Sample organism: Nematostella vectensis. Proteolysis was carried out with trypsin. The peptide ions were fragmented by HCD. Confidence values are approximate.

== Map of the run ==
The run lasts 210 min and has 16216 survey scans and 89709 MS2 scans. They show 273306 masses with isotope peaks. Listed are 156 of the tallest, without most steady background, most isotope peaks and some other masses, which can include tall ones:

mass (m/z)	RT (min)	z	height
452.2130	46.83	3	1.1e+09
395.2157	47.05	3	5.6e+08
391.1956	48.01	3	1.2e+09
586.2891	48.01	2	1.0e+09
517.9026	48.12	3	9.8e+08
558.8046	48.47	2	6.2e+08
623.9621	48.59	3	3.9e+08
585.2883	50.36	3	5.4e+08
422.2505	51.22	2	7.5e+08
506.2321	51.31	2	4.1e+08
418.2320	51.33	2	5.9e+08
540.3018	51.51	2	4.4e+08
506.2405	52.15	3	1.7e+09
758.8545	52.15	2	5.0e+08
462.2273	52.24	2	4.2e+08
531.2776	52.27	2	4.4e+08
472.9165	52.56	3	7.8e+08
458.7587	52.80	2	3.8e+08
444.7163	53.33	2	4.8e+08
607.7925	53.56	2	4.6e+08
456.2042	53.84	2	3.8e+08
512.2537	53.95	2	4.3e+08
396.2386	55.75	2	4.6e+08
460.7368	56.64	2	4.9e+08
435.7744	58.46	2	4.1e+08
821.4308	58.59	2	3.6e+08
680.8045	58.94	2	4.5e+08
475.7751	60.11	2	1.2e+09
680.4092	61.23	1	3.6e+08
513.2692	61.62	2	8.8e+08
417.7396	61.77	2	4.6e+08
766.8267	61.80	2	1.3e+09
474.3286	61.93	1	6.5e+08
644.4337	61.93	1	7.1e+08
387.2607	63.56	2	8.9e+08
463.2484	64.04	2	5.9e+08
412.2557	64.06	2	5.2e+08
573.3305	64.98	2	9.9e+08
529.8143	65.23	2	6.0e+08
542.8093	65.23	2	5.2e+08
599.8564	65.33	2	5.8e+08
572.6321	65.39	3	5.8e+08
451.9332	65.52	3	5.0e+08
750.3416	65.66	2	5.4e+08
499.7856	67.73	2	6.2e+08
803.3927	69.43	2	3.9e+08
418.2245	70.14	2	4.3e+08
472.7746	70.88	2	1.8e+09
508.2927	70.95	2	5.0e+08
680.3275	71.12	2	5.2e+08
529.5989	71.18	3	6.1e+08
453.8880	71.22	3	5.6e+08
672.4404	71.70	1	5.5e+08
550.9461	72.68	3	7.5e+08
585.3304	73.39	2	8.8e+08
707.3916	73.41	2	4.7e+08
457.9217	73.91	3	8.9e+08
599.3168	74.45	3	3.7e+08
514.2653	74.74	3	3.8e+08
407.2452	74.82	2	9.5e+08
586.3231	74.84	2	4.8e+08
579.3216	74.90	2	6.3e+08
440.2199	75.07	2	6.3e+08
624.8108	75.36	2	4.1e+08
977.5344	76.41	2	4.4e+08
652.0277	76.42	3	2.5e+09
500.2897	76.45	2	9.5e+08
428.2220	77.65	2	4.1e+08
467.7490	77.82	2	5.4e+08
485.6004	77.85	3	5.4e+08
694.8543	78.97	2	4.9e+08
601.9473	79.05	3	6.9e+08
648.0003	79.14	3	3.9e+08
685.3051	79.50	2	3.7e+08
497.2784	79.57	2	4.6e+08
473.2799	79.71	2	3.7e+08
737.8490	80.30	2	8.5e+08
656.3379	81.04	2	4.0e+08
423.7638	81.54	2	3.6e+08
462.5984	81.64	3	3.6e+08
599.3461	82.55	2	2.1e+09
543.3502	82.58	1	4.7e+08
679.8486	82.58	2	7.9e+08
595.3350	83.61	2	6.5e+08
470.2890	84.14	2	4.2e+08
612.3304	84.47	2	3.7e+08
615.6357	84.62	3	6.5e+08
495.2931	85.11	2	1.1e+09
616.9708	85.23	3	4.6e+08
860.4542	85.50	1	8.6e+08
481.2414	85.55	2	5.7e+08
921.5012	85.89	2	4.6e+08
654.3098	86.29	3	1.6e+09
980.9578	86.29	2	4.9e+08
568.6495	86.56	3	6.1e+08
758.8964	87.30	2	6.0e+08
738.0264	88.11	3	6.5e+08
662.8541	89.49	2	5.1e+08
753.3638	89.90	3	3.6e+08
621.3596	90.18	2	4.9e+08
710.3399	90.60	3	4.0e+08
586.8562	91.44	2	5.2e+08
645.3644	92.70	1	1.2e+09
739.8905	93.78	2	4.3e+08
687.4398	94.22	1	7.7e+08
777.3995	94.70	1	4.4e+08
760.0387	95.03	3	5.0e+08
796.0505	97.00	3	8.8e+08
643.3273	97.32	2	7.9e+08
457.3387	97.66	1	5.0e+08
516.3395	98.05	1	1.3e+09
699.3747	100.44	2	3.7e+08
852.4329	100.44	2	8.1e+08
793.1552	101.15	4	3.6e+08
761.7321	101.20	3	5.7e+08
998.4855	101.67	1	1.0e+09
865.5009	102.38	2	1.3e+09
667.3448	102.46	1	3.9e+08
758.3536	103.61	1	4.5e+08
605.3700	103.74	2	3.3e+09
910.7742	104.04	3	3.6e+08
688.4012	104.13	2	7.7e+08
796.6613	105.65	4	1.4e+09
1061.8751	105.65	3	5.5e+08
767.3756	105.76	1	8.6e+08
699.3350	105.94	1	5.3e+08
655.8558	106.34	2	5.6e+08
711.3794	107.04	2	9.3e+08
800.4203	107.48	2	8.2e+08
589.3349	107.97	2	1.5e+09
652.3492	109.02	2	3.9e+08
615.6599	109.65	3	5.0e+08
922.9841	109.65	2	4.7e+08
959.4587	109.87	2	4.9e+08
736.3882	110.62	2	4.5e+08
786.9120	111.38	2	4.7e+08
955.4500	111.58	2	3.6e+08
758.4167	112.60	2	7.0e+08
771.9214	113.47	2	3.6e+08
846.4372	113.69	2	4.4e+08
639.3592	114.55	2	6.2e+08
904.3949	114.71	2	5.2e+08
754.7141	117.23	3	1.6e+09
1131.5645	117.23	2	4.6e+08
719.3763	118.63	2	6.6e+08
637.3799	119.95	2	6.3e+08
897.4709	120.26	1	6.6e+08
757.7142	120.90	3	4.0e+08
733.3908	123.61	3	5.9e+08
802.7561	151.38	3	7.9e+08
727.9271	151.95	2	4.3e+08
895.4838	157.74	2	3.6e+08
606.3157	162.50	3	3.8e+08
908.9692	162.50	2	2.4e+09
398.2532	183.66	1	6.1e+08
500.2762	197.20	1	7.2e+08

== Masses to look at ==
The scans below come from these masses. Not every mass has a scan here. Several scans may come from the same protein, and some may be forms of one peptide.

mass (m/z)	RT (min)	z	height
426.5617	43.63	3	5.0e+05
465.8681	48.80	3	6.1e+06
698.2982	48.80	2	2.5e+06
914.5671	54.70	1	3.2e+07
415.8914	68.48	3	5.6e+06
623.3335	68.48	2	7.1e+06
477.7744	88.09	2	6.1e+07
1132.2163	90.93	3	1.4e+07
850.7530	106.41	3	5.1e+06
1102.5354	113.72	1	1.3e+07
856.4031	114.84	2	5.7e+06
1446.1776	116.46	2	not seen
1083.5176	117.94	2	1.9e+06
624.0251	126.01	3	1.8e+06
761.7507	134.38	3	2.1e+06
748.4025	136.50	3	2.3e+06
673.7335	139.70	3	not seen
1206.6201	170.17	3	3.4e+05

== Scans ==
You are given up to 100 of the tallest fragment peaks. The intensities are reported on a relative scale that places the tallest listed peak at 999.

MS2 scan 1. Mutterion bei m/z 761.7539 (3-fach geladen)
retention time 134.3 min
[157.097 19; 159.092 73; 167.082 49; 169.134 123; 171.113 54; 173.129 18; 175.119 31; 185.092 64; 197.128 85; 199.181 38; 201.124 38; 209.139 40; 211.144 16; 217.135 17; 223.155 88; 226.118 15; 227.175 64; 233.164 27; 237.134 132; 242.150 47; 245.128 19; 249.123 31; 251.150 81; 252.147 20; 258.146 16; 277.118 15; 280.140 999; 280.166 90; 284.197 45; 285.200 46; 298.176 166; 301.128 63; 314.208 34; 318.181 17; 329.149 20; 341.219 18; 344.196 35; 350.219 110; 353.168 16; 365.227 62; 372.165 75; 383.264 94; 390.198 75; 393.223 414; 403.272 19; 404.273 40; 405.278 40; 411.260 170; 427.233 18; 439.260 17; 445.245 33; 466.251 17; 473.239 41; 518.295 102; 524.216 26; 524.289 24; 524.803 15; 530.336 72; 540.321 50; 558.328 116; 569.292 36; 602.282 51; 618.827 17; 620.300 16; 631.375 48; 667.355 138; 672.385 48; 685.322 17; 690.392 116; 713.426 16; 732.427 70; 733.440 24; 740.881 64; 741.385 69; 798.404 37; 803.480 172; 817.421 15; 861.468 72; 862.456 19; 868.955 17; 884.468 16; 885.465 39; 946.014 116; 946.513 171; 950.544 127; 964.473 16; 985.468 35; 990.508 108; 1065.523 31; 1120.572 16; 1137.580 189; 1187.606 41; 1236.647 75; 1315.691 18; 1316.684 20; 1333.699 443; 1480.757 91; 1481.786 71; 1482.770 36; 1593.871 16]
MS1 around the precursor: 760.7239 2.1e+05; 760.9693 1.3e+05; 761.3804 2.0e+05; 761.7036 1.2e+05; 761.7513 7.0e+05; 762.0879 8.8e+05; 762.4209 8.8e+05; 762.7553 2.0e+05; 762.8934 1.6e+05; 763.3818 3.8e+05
Fragment assignments:
157.097 → int. PS-CO
167.082 → int. PS-H2O
169.134 → int. PV-CO
173.129 → int. SL-CO
185.092 → int. PS
197.128 → int. PV
199.181 → int. LL-CO
201.124 → int. SL
211.144 → int. IP
217.135 → int. FP-CO
223.155 → int. HI-CO
227.175 → int. LL
245.128 → int. FP
249.123 → int. FE-CO
251.150 → int. HI
252.147 → a2
258.146 → y2-H2O
277.118 → int. FE
280.140 → b2
280.166 → int. IPS-H2O
298.176 → int. IPS
314.208 → int. SLL
344.196 → int. FPV
365.227 → a3
390.198 → y3
393.223 → b3
411.260 → int. IPSL
473.239 → int. PVFE
518.295 → y4
558.328 → int. PSLLF
569.292 → y9²⁺
602.282 → int. PVFEE
618.827 → y10²⁺
631.375 → y5
667.355 → y11²⁺
672.385 → b6-H2O
690.392 → b6
732.427 → y6
740.881 → y12²⁺
741.385 → y12²⁺ iso1
803.480 → b7
861.468 → y7
946.014 → y16²⁺
946.513 → y16²⁺ iso1
950.544 → b8
990.508 → y8
1137.580 → y9
1236.647 → y10
1315.691 → y11-H2O
1316.684 → y11-NH3
1333.699 → y11
1480.757 → y12
Top hit: [+43.0058]-VHIPSLLFPVFEETIKNEK
How sure: 0.90

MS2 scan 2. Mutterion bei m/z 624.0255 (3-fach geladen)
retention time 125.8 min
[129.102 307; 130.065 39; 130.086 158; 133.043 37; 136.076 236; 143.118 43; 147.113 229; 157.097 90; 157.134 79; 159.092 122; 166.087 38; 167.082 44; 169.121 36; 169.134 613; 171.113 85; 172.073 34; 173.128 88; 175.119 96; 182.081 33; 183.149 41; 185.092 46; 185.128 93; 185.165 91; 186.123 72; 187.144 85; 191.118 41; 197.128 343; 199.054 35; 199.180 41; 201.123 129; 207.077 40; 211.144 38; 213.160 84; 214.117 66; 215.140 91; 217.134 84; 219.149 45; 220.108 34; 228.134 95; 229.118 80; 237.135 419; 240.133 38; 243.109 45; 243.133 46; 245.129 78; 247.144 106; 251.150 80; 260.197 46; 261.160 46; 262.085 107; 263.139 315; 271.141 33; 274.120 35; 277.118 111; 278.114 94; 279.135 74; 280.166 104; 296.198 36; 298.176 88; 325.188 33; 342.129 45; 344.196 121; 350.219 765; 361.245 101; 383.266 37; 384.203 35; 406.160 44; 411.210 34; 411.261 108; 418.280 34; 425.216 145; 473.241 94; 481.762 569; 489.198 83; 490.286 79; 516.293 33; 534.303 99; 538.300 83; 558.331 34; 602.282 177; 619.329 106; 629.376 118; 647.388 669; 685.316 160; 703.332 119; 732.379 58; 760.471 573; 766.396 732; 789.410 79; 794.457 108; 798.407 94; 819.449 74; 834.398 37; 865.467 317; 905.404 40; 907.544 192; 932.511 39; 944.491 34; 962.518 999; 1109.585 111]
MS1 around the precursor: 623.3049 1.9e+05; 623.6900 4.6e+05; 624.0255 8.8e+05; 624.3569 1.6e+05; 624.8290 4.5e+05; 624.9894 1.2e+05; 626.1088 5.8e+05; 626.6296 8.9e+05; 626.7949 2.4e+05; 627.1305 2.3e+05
Fragment assignments:
129.102 → y1-H2O
130.086 → y1-NH3
147.113 → y1
157.097 → int. PS-CO
167.082 → int. PS-H2O
169.134 → int. PV-CO
173.128 → int. SL-CO
183.149 → int. IP-CO
185.092 → int. PS
187.144 → int. TI-CO
197.128 → int. PV
201.123 → int. SL
211.144 → int. IP
215.140 → int. TI
217.134 → int. FP-CO
219.149 → int. VF-CO
237.135 → b2
245.129 → int. FP
247.144 → int. VF
251.150 → int. HI
260.197 → y2
261.160 → int. LF
277.118 → int. FE
280.166 → int. IPS-H2O
298.176 → int. IPS
344.196 → int. FPV
350.219 → b3
361.245 → y3
406.160 → int. FEE
411.261 → int. IPSL
473.241 → int. PVFE
481.762 → y8²⁺
490.286 → y4
516.293 → b5-H2O
534.303 → b5
558.331 → int. PSLLF
602.282 → int. PVFEE
619.329 → y5
629.376 → b6-H2O
647.388 → b6
703.332 → int. PVFEET
760.471 → b7
766.396 → y6
865.467 → y7
907.544 → b8
962.518 → y8
1109.585 → y9
Top hit: VHIPSLLFPVFEETIK via the M+1 peak
How sure: 0.99

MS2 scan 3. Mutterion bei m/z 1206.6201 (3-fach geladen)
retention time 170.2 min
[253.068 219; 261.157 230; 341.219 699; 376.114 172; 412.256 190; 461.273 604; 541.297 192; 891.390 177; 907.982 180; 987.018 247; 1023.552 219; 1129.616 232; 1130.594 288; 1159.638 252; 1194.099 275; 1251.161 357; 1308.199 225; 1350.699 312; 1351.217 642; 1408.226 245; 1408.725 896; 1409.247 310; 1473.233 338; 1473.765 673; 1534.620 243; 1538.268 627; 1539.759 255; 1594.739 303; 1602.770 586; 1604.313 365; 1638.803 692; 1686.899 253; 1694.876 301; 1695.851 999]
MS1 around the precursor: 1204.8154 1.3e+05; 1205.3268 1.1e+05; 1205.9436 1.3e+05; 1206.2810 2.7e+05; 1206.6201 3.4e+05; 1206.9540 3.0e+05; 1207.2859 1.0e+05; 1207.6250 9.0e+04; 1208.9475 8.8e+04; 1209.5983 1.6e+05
Fragment assignments:
261.157 → y2
341.219 → b3
412.256 → b4
461.273 → y4
541.297 → b5
907.982 → y16²⁺
987.018 → y18²⁺
1129.616 → y21²⁺
1159.638 → y10
1194.099 → y22²⁺
1350.699 → y25²⁺
1408.226 → y26²⁺
1408.725 → y26²⁺ iso1
1538.268 → y28²⁺
1602.770 → y29²⁺
1694.876 → y31²⁺
Top hit: VQLAEMEDSLLETLASAEGNILENKDLLDSLNK via the M+2 peak
How sure: 0.55
Could also be: VQLAEMEDSLLETLASAEGN[+0.9840]ILENKDLLDSLNK via the M+1 peak [0.30]

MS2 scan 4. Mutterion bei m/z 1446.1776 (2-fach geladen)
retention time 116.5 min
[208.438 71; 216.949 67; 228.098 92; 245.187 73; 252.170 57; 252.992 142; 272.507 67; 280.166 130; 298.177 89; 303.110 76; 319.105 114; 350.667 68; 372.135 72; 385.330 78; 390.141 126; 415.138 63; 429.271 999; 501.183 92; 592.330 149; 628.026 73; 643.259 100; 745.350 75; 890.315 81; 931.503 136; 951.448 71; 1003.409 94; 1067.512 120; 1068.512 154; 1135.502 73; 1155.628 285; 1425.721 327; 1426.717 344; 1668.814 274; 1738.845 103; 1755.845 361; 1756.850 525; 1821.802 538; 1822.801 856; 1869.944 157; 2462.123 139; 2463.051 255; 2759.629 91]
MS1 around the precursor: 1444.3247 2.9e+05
Fragment assignments: none made
Top hit: none found

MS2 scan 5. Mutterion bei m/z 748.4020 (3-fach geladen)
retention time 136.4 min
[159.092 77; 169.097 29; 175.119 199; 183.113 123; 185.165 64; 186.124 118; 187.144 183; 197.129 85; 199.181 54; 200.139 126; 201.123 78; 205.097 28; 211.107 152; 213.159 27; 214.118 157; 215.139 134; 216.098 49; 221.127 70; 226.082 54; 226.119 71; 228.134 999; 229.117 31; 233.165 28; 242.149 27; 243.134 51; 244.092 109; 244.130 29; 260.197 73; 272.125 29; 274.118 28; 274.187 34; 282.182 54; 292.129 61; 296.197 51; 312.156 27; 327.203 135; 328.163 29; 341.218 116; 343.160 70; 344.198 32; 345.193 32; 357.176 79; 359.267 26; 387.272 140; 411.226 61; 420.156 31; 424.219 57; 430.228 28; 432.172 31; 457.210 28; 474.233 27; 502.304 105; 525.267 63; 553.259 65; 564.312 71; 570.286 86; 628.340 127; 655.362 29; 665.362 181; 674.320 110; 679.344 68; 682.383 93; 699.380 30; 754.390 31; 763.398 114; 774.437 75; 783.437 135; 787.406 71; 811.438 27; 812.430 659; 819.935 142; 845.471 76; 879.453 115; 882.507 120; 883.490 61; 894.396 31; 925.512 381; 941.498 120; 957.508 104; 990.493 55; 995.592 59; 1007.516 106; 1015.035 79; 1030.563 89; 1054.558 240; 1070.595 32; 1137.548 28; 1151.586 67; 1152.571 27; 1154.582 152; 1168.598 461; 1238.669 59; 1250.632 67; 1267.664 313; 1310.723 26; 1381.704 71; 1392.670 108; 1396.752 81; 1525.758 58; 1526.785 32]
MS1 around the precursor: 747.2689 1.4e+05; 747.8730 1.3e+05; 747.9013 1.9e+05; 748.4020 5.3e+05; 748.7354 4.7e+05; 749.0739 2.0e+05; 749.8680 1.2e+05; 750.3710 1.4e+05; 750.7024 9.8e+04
Fragment assignments:
187.144 → a2
197.129 → b2-H2O
215.139 → b2
260.197 → y2
344.198 → b3-H2O
359.267 → y3
655.362 → y12²⁺
665.362 → y6-NH3
682.383 → y6
754.390 → y14-H2O²⁺
763.398 → y14²⁺
783.437 → y7
811.438 → y15-NH3²⁺
819.935 → y15²⁺
882.507 → y8
941.498 → y18²⁺
995.592 → y9
1015.035 → y19²⁺
1238.669 → y11
1396.752 → y13
Top hit: LTFGSVLESADQIVTHADVLK
How sure: 0.99
Probably mixed in: INVNEIFYDLVR, charge 2, m/z 747.90; its peaks: y1 175.119, b2 228.134, y2 274.187, b3 327.203, y3 387.272, b5 570.286, y6 812.430, y7 925.512, y8 1054.558, y9 1168.598, y10 1267.664, y11 1381.704

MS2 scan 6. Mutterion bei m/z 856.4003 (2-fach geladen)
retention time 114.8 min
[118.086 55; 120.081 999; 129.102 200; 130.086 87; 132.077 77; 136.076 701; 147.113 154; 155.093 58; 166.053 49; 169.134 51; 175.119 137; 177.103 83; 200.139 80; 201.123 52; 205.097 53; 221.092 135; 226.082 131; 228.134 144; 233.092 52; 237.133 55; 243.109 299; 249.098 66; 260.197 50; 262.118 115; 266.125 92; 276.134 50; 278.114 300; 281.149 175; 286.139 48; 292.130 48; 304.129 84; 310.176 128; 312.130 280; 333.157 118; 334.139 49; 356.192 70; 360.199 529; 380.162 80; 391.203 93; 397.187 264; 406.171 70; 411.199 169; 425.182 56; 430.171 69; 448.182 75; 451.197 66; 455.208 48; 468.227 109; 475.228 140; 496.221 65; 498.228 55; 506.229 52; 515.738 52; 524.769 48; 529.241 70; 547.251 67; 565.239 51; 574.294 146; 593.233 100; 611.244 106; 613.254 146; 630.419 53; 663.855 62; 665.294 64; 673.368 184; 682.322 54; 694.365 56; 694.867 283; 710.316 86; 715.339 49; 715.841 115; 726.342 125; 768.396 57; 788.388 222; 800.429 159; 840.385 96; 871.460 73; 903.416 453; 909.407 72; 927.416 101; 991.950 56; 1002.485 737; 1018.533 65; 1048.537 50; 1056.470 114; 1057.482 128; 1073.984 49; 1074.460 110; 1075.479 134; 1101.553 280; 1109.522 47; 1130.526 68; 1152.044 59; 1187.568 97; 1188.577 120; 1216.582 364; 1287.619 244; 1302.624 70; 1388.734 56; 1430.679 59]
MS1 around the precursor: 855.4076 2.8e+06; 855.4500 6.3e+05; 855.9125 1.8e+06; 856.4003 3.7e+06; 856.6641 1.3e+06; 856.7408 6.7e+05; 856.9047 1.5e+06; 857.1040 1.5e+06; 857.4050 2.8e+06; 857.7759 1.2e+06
Fragment assignments:
120.081 → F immonium
136.076 → Y immonium
175.119 → y1
177.103 → int. GF-CO
205.097 → int. GF
221.092 → b2
262.118 → int. GGF
276.134 → int. GFA
278.114 → b3
286.139 → int. ADV
333.157 → int. GGFA
334.139 → int. FAD
360.199 → y3
397.187 → a4
425.182 → b4
468.227 → a5
475.228 → y4
496.221 → b5
574.294 → y5
593.233 → b6-H2O
611.244 → b6
673.368 → y6
682.322 → a7
710.316 → b7
788.388 → y7
903.416 → y8
1002.485 → y9
1101.553 → y10
1216.582 → y11
1287.619 → y12
Top hit: YGGFADVVDDVVDGQR
How sure: 0.99

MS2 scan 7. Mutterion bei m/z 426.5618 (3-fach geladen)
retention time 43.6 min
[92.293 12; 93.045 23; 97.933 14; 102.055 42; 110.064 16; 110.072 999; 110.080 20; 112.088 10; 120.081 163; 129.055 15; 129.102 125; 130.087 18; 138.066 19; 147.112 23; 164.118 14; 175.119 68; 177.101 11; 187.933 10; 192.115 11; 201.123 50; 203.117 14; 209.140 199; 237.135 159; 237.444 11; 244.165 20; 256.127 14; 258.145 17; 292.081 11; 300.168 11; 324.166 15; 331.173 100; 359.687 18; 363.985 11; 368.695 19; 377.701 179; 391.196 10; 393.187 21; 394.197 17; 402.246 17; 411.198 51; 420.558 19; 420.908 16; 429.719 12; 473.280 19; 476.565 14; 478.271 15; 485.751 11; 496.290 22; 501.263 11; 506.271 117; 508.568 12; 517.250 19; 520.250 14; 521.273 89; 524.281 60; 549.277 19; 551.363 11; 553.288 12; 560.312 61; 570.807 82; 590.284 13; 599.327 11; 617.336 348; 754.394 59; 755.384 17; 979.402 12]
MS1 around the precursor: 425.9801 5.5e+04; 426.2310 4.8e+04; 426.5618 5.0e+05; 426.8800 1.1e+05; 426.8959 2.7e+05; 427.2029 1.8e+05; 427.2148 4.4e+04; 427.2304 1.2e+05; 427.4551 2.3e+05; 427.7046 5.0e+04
Fragment assignments:
110.064 → b2-H2O²⁺
110.072 → H immonium
112.088 → R-NH3 immonium
175.119 → y1
201.123 → int. SI
209.140 → a2
237.135 → b2
300.168 → y6-H2O²⁺
324.166 → b3
331.173 → b6²⁺
359.687 → b7²⁺
368.695 → y7-H2O²⁺
377.701 → y7²⁺
393.187 → b4-H2O
394.197 → b8-H2O²⁺
402.246 → y3
411.198 → b4
420.558 → precursor-H2O³⁺
473.280 → y4
496.290 → a5
506.271 → b5-H2O
521.273 → y10²⁺
524.281 → b5
560.312 → y5
570.807 → y11²⁺
599.327 → y6-H2O
617.336 → y6
754.394 → y7
Top hit: HVSSIHGSAINR
How sure: 0.99

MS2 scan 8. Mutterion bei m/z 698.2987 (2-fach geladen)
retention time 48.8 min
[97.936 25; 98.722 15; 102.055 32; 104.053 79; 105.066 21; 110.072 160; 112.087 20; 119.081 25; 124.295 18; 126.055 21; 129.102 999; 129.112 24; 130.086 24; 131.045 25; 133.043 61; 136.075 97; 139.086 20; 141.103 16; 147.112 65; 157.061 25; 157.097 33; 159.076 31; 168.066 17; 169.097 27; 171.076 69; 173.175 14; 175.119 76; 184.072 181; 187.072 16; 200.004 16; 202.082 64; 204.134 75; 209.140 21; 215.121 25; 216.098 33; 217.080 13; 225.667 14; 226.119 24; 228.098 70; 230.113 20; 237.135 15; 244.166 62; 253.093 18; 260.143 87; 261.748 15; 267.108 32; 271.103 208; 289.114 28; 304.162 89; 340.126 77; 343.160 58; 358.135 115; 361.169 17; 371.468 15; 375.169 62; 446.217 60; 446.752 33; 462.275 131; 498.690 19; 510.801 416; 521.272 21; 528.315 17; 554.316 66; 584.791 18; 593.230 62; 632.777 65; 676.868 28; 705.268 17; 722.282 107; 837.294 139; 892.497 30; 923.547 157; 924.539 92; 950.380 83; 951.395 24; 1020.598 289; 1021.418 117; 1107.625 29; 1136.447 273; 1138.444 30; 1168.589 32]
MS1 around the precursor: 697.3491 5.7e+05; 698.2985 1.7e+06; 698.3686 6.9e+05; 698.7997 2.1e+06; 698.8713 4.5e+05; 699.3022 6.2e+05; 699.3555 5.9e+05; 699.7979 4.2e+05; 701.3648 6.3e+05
Fragment assignments:
102.055 → E immonium
104.053 → M immonium
112.087 → R-NH3 immonium
129.112 → R immonium
133.043 → C(cam) immonium
175.119 → y1
260.143 → b2
304.162 → y2
375.169 → b3
593.230 → y4
632.777 → y10²⁺
722.282 → y5
837.294 → y6
950.380 → y7
1021.418 → y8
1136.447 → y9
Top hit: MKDALDEC[+57.0215]EER
How sure: 0.99

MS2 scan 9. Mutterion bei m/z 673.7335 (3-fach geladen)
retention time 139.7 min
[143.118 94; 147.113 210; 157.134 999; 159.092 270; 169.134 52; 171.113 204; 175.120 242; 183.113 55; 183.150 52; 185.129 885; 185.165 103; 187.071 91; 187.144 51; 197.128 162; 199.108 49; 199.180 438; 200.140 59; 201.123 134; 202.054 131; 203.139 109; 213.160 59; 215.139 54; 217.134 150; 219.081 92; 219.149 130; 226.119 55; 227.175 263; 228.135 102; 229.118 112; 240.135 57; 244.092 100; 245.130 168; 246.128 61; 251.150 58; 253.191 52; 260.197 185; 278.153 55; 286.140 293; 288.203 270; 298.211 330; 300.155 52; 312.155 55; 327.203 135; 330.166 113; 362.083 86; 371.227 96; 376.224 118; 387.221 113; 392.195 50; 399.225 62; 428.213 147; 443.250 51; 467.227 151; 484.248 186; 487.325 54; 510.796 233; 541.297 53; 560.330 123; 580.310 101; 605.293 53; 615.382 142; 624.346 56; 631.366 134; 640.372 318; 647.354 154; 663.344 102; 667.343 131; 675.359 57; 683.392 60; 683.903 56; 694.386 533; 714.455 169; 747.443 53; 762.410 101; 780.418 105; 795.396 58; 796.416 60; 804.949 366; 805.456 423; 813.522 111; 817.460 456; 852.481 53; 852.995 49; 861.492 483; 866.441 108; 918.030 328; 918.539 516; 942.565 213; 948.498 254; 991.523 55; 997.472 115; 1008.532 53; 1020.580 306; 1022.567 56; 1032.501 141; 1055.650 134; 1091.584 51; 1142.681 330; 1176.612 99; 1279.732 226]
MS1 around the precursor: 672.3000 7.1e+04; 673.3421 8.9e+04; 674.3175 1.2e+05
Fragment assignments:
147.113 → y1
157.134 → a2
185.129 → b2
187.144 → y3²⁺
260.197 → y2
298.211 → b3
312.155 → int. LDT-H2O
327.203 → int. VVQ
330.166 → int. LDT
443.250 → int. ILDT
467.227 → int. DTIH
487.325 → y4
615.382 → y5
631.366 → y11-H2O²⁺
640.372 → y11²⁺
714.455 → y6
747.443 → y13²⁺
804.949 → y14²⁺
805.456 → y14²⁺ iso1
813.522 → y7
852.481 → y15-H2O²⁺
852.995 → y15-NH3²⁺
861.492 → y15²⁺
918.030 → y16²⁺
918.539 → y16²⁺ iso1
942.565 → y8
1055.650 → y9
1142.681 → y10
1279.732 → y11
Top hit: ALILDTIHSIEVVQNLIK
How sure: 0.99

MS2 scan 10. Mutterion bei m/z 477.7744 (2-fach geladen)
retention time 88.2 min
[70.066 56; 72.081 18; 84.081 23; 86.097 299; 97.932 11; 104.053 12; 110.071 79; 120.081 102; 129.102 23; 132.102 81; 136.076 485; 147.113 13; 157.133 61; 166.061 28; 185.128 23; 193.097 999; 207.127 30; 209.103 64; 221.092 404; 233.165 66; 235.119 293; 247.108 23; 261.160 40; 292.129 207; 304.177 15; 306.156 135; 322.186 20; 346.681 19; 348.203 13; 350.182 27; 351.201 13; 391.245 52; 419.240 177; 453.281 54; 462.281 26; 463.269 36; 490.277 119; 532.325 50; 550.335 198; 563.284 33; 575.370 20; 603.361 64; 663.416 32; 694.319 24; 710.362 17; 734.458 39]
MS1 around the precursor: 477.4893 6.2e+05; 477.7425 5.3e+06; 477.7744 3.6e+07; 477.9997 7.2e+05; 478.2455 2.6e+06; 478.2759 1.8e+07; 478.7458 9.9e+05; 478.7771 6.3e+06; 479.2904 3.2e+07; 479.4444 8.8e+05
Fragment assignments: none made
Top hit: unknown

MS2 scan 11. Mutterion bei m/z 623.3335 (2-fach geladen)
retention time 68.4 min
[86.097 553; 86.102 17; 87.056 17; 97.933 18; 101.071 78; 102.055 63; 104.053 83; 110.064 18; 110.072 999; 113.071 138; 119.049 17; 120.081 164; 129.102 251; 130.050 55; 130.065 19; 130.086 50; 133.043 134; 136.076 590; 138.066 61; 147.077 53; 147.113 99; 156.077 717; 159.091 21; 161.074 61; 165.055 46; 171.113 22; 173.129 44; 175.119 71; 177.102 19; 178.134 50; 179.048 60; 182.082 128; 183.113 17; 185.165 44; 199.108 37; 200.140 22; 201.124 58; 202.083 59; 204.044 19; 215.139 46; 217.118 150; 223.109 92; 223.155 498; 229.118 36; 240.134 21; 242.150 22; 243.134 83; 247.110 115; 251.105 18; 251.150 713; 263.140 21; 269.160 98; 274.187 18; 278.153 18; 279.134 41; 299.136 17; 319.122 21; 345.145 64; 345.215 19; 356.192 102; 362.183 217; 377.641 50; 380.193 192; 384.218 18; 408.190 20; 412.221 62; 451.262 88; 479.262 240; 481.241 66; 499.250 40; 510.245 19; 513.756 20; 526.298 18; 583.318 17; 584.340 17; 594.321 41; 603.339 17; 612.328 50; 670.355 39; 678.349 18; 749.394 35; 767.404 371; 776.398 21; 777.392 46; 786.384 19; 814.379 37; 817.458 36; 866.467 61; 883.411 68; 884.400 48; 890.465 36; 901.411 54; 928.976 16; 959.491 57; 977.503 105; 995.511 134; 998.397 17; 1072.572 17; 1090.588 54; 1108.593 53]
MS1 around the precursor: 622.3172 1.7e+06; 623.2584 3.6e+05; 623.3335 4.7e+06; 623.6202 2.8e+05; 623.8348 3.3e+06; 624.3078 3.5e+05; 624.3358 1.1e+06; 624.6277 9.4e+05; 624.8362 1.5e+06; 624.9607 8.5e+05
Fragment assignments:
86.097 → L/I immonium
102.055 → E immonium
110.072 → H immonium
138.066 → y1-H2O
156.077 → y1
171.113 → int. GI
173.129 → int. IS-CO
183.113 → int. IS-H2O
201.124 → int. IS
202.083 → int. SGG
215.139 → int. LE-CO
223.155 → a2
229.118 → int. EV
243.134 → int. LE
251.150 → b2
269.160 → y2
299.136 → int. PSGG
356.192 → y3
362.183 → b3-H2O
380.193 → b3
412.221 → int. PSGGI
451.262 → y4-H2O
479.262 → b4
499.250 → int. PSGGIS
526.298 → y5
583.318 → y6
670.355 → y7
749.394 → y8-H2O
767.404 → y8
777.392 → b8
866.467 → y9
890.465 → b9
959.491 → b10-H2O
977.503 → b10
995.511 → y10
1072.572 → b11-H2O
1090.588 → b11
1108.593 → y11
Top hit: HLEVPSGGISLH
How sure: 0.99

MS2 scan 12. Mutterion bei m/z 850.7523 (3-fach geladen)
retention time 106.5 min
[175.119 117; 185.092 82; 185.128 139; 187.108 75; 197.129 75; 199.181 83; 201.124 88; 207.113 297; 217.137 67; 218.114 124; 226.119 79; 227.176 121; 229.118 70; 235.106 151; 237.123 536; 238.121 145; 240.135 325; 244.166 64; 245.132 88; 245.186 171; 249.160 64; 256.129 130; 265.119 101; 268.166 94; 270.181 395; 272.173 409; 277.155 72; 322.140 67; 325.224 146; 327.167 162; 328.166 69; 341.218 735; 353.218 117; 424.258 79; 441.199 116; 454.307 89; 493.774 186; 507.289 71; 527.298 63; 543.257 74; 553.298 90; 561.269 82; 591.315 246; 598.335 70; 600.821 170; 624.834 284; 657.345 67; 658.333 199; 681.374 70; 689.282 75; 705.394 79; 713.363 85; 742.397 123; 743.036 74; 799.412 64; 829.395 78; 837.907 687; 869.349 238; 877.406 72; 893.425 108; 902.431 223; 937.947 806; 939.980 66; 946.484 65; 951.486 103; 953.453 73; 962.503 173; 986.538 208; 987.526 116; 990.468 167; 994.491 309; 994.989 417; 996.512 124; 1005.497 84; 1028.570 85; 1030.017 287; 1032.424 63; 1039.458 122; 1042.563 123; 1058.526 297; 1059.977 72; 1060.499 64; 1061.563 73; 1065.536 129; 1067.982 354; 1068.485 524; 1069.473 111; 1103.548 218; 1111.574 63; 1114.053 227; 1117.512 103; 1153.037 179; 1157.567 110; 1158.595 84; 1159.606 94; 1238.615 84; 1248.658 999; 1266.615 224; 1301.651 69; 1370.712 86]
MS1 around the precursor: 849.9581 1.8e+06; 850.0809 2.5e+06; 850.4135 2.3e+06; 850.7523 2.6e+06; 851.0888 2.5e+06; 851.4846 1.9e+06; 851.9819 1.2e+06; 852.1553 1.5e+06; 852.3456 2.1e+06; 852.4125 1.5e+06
Fragment assignments:
175.119 → y1
207.113 → a2
235.106 → b2
238.121 → int. SPA-H2O
240.135 → int. PAA
256.129 → int. SPA
272.173 → y2
322.140 → b3
327.167 → int. SPAA
353.218 → int. PAAI
424.258 → int. PAAIA
493.774 → y9²⁺
543.257 → b6-H2O
553.298 → int. PAAIAE
561.269 → b6
600.821 → y11²⁺
658.333 → y12²⁺
689.282 → int. PFDDVD
743.036 → y21³⁺
799.412 → y7-NH3
829.395 → y15-NH3²⁺
837.907 → y15²⁺
893.425 → y16-H2O²⁺
902.431 → y16²⁺
937.947 → y17²⁺
986.538 → y9
994.491 → y18²⁺
994.989 → y18²⁺ iso1
1030.017 → y19²⁺
1065.536 → y20²⁺
1114.053 → y21²⁺
1157.567 → y22²⁺
Top hit: SFSPAAIAEPFDDVDGLSTAREPR via the M+2 peak
How sure: 0.99

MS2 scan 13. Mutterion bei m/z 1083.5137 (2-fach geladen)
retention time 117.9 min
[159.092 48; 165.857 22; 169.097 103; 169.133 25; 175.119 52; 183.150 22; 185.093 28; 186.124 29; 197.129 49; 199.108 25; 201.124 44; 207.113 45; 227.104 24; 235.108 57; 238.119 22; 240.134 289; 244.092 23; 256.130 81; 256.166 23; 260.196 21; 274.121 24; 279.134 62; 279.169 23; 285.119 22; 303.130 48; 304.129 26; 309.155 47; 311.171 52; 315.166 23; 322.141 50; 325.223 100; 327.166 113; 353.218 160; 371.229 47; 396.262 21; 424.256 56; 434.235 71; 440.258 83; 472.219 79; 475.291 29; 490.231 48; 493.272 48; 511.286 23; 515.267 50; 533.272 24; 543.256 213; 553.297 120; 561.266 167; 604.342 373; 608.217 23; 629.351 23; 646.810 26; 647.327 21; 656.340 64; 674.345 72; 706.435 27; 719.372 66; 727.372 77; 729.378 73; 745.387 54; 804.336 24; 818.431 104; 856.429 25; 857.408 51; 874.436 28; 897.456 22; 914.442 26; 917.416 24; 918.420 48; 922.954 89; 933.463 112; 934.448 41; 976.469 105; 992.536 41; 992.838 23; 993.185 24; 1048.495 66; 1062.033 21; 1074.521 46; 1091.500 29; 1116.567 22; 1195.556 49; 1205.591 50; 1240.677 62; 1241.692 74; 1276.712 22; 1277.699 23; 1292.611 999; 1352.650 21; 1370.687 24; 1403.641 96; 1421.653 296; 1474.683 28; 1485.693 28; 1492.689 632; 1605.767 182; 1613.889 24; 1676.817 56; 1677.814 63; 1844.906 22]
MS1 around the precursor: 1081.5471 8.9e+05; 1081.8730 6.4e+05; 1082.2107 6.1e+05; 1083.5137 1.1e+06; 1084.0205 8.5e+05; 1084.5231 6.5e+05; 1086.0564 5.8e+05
Fragment assignments:
169.097 → int. PA
175.119 → y1
185.093 → int. SP
199.108 → int. EP-CO
201.124 → int. LS
207.113 → a2
227.104 → int. EP
235.108 → b2
238.119 → int. SPA-H2O
240.134 → int. PAA
256.130 → int. SPA
256.166 → int. AAI
304.129 → b3-H2O
322.141 → b3
327.166 → int. SPAA
353.218 → int. PAAI
424.256 → int. PAAIA
434.235 → y4
472.219 → b5-H2O
490.231 → b5
533.272 → a6
543.256 → b6-H2O
553.297 → int. PAAIAE
561.266 → b6
604.342 → y6
646.810 → y12²⁺
656.340 → b7-H2O
674.345 → b7
719.372 → y7
727.372 → b8-H2O
745.387 → b8
818.431 → y8
856.429 → b9-H2O
874.436 → b9
914.442 → y18-NH3²⁺
922.954 → y18²⁺
933.463 → y9
1048.495 → y10
1074.521 → precursor-H2O²⁺
1195.556 → y11
1292.611 → y12
1403.641 → y13-H2O
1421.653 → y13
1474.683 → y14-H2O
1492.689 → y14
1605.767 → y15
1676.817 → y16
1677.814 → y16 iso1
1844.906 → y18
Top hit: SFSPAAIAEPFDDVDGLSTAR
How sure: 0.90

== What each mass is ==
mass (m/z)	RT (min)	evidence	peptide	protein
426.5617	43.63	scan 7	HVSSIHGSAINR	Phytanoyl-CoA dioxygenase (A7RJA0)
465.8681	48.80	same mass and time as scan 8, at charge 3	MKDALDEC[+57.0215]EER	Phytanoyl-CoA dioxygenase (A7RJA0)
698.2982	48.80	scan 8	MKDALDEC[+57.0215]EER	Phytanoyl-CoA dioxygenase (A7RJA0)
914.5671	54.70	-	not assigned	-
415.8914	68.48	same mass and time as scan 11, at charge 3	HLEVPSGGISLH	Phytanoyl-CoA dioxygenase (A7RJA0)
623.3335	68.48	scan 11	HLEVPSGGISLH	Phytanoyl-CoA dioxygenase (A7RJA0)
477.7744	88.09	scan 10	not assigned	-
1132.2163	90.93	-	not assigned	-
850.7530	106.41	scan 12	SFSPAAIAEPFDDVDGLSTAREPR via the M+2 peak	Uncharacterized protein (A7RJJ8)
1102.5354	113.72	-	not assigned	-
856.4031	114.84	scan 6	YGGFADVVDDVVDGQR	Uncharacterized protein (A7RJJ8)
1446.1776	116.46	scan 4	not assigned	-
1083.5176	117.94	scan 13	SFSPAAIAEPFDDVDGLSTAR	Uncharacterized protein (A7RJJ8)
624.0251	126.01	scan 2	VHIPSLLFPVFEETIK via the M+1 peak	Phytanoyl-CoA dioxygenase (A7RJA0)
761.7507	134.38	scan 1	[+43.0058]-VHIPSLLFPVFEETIKNEK	Phytanoyl-CoA dioxygenase (A7RJA0)
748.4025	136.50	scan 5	LTFGSVLESADQIVTHADVLK	Cytoplasmic dynein 2 heavy chain 1 (A7SBE7)
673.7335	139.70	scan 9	ALILDTIHSIEVVQNLIK	Cytoplasmic dynein 2 heavy chain 1 (A7SBE7)
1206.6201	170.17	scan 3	VQLAEMEDSLLETLASAEGNILENKDLLDSLNK via the M+2 peak (uncertain)	Cytoplasmic dynein 2 heavy chain 1 (A7SBE7)

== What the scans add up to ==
- Scans 1, 2, 7, 8 and 11: 5 peptides of Phytanoyl-CoA dioxygenase (NEMVEDRAFT_v1g238707, A7RJA0). These scans cover residues 82-92, 119-137 and 239-262 of its 347 residues.
- Scans 3, 5 and 9: 3 peptides of Cytoplasmic dynein 2 heavy chain 1 (NEMVEDRAFT_v1g244113, A7SBE7). These scans cover residues 1236-1256, 1606-1623 and 3450-3482 of its 4294 residues.
- Scans 6, 12 and 13: 3 peptides of Uncharacterized protein (NEMVEDRAFT_v1g238768, A7RJJ8). These scans cover residues 174-189 and 262-285 of its 355 residues.